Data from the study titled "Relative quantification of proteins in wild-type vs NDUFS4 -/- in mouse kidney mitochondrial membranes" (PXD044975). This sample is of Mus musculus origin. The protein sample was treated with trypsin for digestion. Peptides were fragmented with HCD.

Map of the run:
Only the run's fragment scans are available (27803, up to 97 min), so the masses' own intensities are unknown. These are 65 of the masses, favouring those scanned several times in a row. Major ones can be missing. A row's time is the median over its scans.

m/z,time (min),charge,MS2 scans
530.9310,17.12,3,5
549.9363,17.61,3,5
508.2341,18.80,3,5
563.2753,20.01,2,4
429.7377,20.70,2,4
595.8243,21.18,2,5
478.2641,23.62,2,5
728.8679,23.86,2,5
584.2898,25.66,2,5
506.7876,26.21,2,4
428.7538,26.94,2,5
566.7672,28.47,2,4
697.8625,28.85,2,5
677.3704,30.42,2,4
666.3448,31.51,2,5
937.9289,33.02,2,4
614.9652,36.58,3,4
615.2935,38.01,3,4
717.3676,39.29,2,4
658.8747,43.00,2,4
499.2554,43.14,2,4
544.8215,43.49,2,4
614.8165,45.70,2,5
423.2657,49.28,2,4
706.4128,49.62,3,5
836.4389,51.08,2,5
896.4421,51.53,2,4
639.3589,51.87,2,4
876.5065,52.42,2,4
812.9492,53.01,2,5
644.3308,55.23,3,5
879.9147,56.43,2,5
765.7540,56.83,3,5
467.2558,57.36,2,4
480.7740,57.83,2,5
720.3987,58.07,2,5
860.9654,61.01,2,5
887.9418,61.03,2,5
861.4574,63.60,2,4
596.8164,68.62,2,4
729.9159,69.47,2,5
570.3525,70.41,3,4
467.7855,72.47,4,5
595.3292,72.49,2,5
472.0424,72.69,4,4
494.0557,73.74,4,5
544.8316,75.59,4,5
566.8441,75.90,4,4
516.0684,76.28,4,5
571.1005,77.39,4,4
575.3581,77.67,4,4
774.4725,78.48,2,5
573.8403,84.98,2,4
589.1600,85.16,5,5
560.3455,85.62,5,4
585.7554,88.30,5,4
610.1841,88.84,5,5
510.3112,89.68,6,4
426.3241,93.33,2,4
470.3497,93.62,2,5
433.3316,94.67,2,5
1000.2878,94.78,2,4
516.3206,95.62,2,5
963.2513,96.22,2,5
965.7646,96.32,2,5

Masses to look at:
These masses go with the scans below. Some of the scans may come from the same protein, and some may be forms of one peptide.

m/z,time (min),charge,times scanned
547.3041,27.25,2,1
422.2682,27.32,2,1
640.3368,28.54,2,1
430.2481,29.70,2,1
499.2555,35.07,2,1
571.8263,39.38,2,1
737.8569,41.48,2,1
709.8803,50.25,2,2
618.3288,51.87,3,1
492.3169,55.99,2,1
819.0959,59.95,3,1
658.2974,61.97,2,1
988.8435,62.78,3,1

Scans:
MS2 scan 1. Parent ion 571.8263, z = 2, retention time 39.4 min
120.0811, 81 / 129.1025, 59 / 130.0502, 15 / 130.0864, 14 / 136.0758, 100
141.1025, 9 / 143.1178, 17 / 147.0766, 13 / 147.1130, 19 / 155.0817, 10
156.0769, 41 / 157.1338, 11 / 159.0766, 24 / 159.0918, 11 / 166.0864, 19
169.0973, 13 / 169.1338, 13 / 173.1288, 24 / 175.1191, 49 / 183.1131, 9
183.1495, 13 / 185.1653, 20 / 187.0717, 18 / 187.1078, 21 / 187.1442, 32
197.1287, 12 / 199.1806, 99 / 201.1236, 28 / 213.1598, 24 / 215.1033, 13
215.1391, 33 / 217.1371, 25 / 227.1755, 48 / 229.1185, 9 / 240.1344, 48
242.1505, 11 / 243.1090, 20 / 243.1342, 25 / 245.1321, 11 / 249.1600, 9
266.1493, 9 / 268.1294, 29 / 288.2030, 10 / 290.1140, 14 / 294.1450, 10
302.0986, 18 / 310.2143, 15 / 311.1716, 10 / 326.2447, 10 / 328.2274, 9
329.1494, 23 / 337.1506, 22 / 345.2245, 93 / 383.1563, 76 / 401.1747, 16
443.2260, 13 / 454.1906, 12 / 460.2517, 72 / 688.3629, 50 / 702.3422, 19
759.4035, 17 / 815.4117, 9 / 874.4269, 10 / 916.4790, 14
Peak annotations:
y1 +H: 156.08
y2 +S: 243.11
y4 +SA: 401.17
y7 +STL: 702.34
y8 +I: 815.41
y9 +T: 916.48
b2 +IL: 227.18
b3 +T: 328.23
b3-18: 310.21
a2: 199.18
Shortlist:
* ILTISTLSASH, 0.75

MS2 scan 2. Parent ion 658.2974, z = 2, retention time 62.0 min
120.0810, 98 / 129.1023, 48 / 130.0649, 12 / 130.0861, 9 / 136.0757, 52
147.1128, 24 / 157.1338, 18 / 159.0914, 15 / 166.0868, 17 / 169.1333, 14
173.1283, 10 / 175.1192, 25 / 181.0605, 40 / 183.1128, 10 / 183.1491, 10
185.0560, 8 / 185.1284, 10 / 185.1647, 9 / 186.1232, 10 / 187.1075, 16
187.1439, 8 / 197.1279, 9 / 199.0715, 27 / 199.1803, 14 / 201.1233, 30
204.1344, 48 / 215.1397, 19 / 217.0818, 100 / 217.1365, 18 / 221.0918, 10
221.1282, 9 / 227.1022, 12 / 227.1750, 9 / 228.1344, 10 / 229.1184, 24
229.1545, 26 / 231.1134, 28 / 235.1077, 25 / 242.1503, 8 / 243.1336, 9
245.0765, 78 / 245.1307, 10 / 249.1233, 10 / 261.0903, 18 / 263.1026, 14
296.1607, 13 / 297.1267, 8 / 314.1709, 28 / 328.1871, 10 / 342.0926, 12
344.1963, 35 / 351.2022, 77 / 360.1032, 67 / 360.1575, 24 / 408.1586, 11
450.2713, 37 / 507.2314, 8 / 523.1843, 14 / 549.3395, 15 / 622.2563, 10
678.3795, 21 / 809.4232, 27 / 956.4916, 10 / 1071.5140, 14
Peak annotations:
y1 +K: 147.11
y2 +G: 204.13
y3 +F: 351.20
y4 +V: 450.27
y5 +V: 549.34
y6 +E: 678.38
y7 +M: 809.42
y8 +F: 956.49
y9 +D: 1071.51
b2 +DE: 245.08
b3 +D: 360.10
y1-18: 129.10
y1-17: 130.09
y2-18: 186.12
y2-17: 187.11
b3-18: 342.09
a2: 217.08
internal-EV-28: 201.12
internal-EV: 229.12
internal-DF-28: 235.11
internal-ME: 261.09
internal-DF: 263.10
internal-EVV: 328.19
internal-MEV: 360.16
internal-FME: 408.16
internal-EDFM: 523.18
immonium F: 120.08
Shortlist:
* DEDFMEVVFGK, 0.99

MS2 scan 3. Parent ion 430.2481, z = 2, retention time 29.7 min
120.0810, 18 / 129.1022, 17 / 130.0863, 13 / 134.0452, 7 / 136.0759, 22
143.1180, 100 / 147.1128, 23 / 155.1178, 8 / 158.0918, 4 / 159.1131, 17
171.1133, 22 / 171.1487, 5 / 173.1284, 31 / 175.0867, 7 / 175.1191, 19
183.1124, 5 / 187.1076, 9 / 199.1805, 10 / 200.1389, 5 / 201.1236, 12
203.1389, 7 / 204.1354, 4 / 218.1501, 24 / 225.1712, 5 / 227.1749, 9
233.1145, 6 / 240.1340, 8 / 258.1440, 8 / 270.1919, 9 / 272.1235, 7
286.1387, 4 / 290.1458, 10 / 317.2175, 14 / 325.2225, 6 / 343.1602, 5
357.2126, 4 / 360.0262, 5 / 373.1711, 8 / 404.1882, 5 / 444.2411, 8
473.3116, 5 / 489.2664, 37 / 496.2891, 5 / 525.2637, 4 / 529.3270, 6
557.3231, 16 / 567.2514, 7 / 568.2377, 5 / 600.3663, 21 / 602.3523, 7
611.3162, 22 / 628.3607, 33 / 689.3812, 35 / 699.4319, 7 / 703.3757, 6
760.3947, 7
Peak annotations:
y1 +K: 147.11
y2 +A: 218.15
y3 +V: 317.22
y5 +GD: 489.27
y6 +I: 602.35
y7 +S: 689.38
b2 +GL: 171.11
b3 +S: 258.14
y1-18: 129.10
y1-17: 130.09
y2-18: 200.14
y2-17: 201.12
b3-18: 240.13
b6-18: 525.26
a2: 143.12
internal-GDV: 272.12
internal-IGD: 286.14
internal-GDVA: 343.16
internal-SIGD: 373.17
Shortlist:
* GLSIGDVAK, 0.98

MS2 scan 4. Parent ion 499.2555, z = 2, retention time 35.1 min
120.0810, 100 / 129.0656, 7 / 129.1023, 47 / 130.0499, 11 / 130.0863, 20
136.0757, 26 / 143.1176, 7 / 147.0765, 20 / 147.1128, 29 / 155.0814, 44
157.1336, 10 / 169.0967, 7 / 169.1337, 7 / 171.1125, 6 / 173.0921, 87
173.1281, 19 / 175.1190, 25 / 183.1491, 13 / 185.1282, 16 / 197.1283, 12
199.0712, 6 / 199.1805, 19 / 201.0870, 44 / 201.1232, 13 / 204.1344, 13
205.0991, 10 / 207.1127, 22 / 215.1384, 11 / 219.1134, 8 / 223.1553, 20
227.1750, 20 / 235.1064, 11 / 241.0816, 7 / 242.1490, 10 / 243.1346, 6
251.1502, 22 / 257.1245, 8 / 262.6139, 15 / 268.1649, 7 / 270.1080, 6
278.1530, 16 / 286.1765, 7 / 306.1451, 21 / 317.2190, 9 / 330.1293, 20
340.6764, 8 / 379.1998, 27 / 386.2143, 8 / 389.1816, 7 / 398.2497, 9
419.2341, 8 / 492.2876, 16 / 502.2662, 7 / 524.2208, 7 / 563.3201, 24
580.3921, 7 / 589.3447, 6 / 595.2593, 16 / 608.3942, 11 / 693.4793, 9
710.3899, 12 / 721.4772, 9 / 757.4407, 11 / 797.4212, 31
Peak annotations:
y1 +K: 147.11
y2 +M: 278.15
y3 +T: 379.20
y4 +L: 492.29
y5 +A: 563.32
y6 +F: 710.39
y7 +S: 797.42
b2 +AE: 201.09
y1-18: 129.10
y1-17: 130.09
b3-18: 270.11
a2: 173.09
internal-ALT-18: 268.16
internal-ALT: 286.18
internal-SFA: 306.15
immonium F: 120.08
Shortlist:
* AESFALTMK, 0.99

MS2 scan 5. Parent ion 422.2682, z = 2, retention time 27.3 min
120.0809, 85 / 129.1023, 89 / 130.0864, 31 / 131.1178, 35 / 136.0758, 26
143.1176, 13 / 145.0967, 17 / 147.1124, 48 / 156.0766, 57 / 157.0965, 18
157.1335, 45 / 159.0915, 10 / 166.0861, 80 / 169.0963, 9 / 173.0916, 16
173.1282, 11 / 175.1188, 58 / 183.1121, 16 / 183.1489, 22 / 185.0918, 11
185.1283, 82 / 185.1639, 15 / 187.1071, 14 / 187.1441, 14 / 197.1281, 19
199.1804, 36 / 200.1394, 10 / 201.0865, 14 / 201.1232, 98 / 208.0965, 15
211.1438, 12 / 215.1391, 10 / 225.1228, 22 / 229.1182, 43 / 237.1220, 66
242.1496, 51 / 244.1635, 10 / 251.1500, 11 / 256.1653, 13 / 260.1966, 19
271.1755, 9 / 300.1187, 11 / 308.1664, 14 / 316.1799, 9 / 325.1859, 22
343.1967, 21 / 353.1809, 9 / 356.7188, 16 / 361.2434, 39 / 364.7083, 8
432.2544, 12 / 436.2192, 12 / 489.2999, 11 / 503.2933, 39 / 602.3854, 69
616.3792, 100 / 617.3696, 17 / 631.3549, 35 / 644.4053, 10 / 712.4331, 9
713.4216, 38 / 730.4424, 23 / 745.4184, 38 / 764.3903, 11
Peak annotations:
y1 +K: 147.11
y2 +L: 260.20
y3 +T: 361.24
y4 +Q: 489.30
y5 +L: 602.39
y6 +Q: 730.44
b2 +IQ: 242.15
y1-18: 129.10
y1-17: 130.09
y6-18: 712.43
y6-17: 713.42
y6-18(2+): 356.72
b2-17: 225.12
internal-LQT-18: 325.19
internal-LQT: 343.20
Shortlist:
* IQLQTLK, 0.99

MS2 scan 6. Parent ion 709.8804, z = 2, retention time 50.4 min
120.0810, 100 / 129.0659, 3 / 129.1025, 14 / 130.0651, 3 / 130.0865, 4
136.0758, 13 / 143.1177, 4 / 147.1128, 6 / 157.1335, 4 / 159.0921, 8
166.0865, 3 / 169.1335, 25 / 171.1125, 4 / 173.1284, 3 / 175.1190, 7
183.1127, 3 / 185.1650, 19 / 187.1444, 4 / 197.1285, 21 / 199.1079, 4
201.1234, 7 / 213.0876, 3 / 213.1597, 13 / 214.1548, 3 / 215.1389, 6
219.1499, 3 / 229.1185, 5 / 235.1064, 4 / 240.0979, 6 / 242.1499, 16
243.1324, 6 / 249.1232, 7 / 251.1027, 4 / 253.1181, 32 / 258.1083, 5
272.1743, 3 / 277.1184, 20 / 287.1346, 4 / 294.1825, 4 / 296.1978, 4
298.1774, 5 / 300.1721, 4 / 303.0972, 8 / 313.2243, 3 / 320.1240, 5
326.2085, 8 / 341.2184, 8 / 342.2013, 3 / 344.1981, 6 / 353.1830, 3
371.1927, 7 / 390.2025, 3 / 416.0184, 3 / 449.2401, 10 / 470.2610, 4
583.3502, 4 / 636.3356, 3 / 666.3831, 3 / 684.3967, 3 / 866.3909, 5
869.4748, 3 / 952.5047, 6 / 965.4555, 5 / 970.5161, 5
Peak annotations:
y1 +K: 147.11
y2 +F: 294.18
y6: 636.34
y8 +N[+0.9840]D: 866.39
y9 +V: 965.46
b2 +GA: 129.07
b3 +L: 242.15
b4 +V: 341.22
y1-18: 129.10
y1-17: 130.09
a3: 214.15
a4: 313.22
internal-GDF: 320.12
immonium F: 120.08
Shortlist:
* GALVIVN[+0.9840]DLGGDFK, 0.85

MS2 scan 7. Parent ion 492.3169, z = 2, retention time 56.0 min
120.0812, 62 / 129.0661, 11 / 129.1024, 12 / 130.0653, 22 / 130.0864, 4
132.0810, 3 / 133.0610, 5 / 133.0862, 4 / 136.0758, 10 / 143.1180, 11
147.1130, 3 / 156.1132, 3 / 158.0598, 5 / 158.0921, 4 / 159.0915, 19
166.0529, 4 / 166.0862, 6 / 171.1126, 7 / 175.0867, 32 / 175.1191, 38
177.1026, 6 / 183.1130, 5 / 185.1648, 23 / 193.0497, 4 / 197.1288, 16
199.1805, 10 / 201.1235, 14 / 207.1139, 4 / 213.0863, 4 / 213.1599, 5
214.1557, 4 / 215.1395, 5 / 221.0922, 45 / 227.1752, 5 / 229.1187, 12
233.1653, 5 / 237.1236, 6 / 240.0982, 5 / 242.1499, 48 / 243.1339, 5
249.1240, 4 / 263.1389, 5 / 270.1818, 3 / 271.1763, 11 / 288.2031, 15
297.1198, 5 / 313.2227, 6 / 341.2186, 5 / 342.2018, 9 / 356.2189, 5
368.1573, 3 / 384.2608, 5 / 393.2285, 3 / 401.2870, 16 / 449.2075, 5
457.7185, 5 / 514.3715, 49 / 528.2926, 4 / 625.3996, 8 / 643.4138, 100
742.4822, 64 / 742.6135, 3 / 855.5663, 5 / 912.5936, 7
Peak annotations:
y1 +R: 175.12
y2 +L: 288.20
y3 +L: 401.29
y4 +L: 514.37
y5 +E: 643.41
y6 +V: 742.48
y7 +L: 855.57
y8 +G: 912.59
b2 +AG: 129.07
b3 +L: 242.15
b4 +V: 341.22
y1-17: 158.09
y2-17: 271.18
y3-17: 384.26
y5-18: 625.40
a3: 214.16
a4: 313.22
internal-GL-28: 143.12
internal-GL: 171.11
internal-LV-28: 185.16
internal-LL-28: 199.18
internal-VE-28: 201.12
internal-LV: 213.16
internal-EL-28: 215.14
internal-LL: 227.18
internal-VE: 229.12
internal-EL: 243.13
internal-GLV: 270.18
internal-LVE: 342.20
internal-ELL: 356.22
Shortlist:
* AGLVELLLR, 0.99

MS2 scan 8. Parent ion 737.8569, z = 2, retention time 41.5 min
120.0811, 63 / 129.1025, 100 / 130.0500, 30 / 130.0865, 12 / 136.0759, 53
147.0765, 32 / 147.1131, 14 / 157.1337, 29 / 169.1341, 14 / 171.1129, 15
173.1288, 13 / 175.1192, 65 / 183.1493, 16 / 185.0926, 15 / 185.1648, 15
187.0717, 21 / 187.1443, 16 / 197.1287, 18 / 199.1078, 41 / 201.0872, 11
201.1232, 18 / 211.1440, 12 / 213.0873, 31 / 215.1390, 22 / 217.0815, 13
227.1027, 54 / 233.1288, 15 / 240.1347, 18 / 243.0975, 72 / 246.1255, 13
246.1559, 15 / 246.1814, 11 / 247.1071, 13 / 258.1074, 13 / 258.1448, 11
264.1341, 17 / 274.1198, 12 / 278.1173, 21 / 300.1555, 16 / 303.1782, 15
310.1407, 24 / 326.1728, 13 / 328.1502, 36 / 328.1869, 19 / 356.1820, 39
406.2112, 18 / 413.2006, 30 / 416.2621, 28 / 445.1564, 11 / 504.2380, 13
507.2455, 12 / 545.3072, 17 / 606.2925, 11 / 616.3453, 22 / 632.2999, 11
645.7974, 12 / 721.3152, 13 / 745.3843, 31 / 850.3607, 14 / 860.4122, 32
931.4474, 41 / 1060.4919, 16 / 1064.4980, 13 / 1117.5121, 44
Peak annotations:
y1 +Q: 147.08
y2 +M: 278.12
y3 +K: 406.21
y5 +AE: 606.29
y6 +D: 721.32
y7 +E: 850.36
y9 +TI: 1064.50
y11(2+) +PE: 645.80
y1-17: 130.05
a2: 157.13
Shortlist:
* ALPETIEDAEKMQ, 0.90

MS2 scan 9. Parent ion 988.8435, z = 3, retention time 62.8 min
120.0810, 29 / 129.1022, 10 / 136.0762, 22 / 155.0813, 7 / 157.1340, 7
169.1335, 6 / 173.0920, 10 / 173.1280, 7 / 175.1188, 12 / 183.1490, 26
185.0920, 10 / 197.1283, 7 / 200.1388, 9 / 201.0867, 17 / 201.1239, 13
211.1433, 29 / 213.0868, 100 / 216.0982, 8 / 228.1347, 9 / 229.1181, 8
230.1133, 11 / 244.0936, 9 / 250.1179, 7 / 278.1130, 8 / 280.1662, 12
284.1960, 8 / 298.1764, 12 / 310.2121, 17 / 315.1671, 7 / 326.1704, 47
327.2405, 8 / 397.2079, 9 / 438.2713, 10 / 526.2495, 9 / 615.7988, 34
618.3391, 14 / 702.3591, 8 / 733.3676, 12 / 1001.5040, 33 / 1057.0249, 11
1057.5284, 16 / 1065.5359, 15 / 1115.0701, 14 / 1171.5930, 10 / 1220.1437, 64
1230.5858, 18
Peak annotations:
y1 +R: 175.12
y6: 618.34
y7 +D: 733.37
y11: 1230.59
y11(2+): 615.80
y18(2+): 1001.50
y19(2+) +Q: 1065.54
y20(2+) +V: 1115.07
y22(2+) +PL: 1220.14
b2 +AE: 201.09
b5 +PDL: 526.25
y19-17(2+): 1057.02
a2: 173.09
internal-PLV: 310.21
internal-PDL: 326.17
internal-PLVQ: 438.27
immonium F: 120.08
y19-17(2+) 13C: 1057.53
Shortlist:
* AEPDLPLVQPVFITVDPERDDVAAMAR, 0.90

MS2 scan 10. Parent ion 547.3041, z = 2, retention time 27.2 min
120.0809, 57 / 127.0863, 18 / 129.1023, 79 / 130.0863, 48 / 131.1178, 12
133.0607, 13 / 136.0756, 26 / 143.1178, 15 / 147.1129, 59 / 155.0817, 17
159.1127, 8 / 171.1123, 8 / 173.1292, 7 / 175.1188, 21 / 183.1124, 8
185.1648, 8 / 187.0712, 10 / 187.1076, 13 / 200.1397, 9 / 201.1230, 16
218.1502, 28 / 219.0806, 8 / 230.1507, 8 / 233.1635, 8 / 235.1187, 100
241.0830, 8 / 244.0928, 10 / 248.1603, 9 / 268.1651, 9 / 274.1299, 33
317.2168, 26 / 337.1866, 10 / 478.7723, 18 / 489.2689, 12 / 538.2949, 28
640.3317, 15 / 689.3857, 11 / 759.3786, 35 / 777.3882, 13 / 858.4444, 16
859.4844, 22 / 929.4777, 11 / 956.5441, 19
Relative to scan 3, the neutral mass is about 234.11 Da heavier. The peaks in common include that scan's y1, y2, y3, y5 and y7.
Peak annotations:
y1 +K: 147.11
y2 +A: 218.15
y3 +V: 317.22
y5 +GD: 489.27
y7 +SI: 689.39
y9 +GL: 859.48
y10 +P: 956.54
y10(2+): 478.77
b2 +HP: 235.12
b8: 777.39
y1-18: 129.10
y1-17: 130.09
y2-18: 200.14
y2-17: 201.12
b3-18: 274.13
b8-18: 759.38
b9-18: 858.44
b10-18: 929.48
p-18(2+): 538.29
internal-PG-28: 127.09
internal-GL-28: 143.12
internal-PG: 155.08
internal-GL: 171.11
internal-PGL: 268.17
Shortlist:
* HPGLSIGDVAK, 0.99

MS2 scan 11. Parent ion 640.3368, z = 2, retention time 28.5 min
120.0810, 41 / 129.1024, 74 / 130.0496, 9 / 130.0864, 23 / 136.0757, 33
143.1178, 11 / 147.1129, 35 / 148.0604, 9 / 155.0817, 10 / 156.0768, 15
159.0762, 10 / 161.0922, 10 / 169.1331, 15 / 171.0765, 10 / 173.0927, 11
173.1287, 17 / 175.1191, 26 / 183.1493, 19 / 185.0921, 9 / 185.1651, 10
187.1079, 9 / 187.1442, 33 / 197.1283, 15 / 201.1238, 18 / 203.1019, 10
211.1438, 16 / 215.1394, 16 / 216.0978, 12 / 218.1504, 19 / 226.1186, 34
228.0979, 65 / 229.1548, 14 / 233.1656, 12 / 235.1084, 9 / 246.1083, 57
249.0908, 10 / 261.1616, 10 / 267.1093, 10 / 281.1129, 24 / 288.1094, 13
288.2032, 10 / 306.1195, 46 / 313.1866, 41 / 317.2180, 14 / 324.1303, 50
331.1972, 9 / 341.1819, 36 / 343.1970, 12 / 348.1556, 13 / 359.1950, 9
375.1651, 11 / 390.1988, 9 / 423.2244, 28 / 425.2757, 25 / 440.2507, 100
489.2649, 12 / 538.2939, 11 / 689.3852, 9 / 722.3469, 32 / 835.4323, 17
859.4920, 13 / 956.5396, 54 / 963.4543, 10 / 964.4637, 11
Compared with scan 10, this peptide measures about 186.07 Da heavier. Recurring here: scan 10's y1, y2, y3, y5, y7, y9 and y10. Moved by the same mass: scan 10's b8 to 963.45 (b10 here).
Peak annotations:
y1 +K: 147.11
y2 +A: 218.15
y3 +V: 317.22
y5 +GD: 489.26
y7 +SI: 689.39
y9 +GL: 859.49
y10 +P: 956.54
b3 +GEH: 324.13
b10: 963.45
y1-18: 129.10
y1-17: 130.09
y2-17: 201.12
y11-18(2+): 538.29
b3-18: 306.12
a2: 159.08
b10 13C: 964.46
Shortlist:
* GEHPGLSIGDVAK, 0.99

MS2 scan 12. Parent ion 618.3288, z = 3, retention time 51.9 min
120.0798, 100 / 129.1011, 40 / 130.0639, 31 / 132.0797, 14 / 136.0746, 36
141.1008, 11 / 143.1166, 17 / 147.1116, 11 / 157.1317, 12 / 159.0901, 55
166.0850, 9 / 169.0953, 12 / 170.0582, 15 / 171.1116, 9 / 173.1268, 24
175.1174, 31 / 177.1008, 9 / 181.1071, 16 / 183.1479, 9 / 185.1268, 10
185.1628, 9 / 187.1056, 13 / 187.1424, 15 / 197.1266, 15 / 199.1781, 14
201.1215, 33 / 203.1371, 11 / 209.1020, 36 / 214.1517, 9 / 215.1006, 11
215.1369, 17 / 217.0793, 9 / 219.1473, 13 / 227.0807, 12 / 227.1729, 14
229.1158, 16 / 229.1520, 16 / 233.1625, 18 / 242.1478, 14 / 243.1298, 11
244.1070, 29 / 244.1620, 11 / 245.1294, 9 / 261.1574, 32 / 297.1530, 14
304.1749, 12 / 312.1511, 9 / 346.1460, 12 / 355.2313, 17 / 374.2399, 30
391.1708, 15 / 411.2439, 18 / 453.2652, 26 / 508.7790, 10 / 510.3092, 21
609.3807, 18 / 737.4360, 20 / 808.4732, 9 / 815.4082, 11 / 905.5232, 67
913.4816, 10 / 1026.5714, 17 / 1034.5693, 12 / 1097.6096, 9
Peak annotations:
y1 +R: 175.12
y3 +HV: 411.24
y4 +V: 510.31
y5 +V: 609.38
y6 +Q: 737.44
y7 +A: 808.47
y8 +P: 905.52
y8(2+): 453.27
y9 +E: 1034.57
b2 +WG: 244.11
b3 +F: 391.17
y9-18(2+): 508.78
internal-PAQ: 297.15
immonium F: 120.08
immonium W: 159.09
Shortlist:
* WGFVESLEPAQVVHVR, 0.99

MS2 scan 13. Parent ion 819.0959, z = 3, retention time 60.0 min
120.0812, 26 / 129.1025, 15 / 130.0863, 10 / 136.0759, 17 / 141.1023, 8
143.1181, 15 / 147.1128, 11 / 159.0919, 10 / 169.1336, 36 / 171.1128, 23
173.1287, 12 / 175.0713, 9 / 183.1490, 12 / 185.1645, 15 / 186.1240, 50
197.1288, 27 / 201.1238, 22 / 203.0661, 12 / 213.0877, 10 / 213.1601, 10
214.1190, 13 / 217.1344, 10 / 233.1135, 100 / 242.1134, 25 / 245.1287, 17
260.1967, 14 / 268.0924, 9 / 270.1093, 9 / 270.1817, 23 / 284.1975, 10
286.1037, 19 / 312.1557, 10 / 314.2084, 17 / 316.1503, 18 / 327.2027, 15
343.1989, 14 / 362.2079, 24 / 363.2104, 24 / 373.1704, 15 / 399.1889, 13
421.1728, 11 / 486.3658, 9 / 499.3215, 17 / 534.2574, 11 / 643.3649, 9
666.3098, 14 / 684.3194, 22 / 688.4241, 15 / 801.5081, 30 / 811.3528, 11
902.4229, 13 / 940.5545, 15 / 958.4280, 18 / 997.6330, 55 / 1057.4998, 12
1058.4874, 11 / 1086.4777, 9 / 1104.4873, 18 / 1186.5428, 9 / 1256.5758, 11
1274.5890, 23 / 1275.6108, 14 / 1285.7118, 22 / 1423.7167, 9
Peak annotations:
y1 +K: 147.11
y2 +L: 260.20
y4 +LL: 486.37
y6 +SD: 688.42
y7 +L: 801.51
y9 +PV: 997.63
y9(2+): 499.32
b2 +DS: 203.07
b7: 811.35
b8 +F: 958.43
b9 +V: 1057.50
b10 +E: 1186.54
y1-18: 129.10
y1-17: 130.09
b3-18: 286.10
b4-18: 399.19
a2: 175.07
internal-LSD: 316.15
internal-TIQ: 343.20
internal-VEGS: 373.17
immonium F: 120.08
Shortlist:
* DSTIQEHFVEGSQPVLSDLLLK, 0.99

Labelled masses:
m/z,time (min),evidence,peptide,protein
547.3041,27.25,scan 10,HPGLSIGDVAK,Hmgb1
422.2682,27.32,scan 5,IQLQTLK,Ugt3a2 (or a close relative)
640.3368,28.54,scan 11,GEHPGLSIGDVAK,Hmgb1
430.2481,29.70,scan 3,GLSIGDVAK,Hmgb1 (or a close relative)
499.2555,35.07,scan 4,AESFALTMK,Ugt3a2
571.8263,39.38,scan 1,ILTISTLSASH (uncertain),"Ugt3a2 (or a close relative), if the peptide is right"
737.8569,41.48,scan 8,ALPETIEDAEKMQ,Slc22a2
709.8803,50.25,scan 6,GALVIVN[+0.9840]DLGGDFK,Hsd17b4
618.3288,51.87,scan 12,WGFVESLEPAQVVHVR,Mrpl45
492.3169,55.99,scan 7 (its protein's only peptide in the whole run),AGLVELLLR,Sntb2 (rests on one peptide)
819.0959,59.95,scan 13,DSTIQEHFVEGSQPVLSDLLLK,Ugt3a2
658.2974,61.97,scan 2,DEDFMEVVFGK,Hsd17b4
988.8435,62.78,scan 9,AEPDLPLVQPVFITVDPERDDVAAMAR,Sco2

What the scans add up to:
- Scans 2 and 6: 2 peptides of Peroxisomal multifunctional enzyme type 2 (Hsd17b4, P51660). These scans cover residues 33-46 and 691-701 of its 735 residues.
- Scans 3, 10 and 11: 3 peptides of High mobility group protein B1 (Hmgb1, P63158). These scans cover residues 115-127 of its 215 residues. 1 of the peptides could also come from a close relative.
- Scans 4, 5 and 13: 3 peptides of UDP-glucuronosyltransferase 3A2 (Ugt3a2, Q8JZZ0). These scans cover residues 222-243 and 410-425 of its 523 residues. 1 of the peptides could also come from a close relative. Scan 1 may belong here too.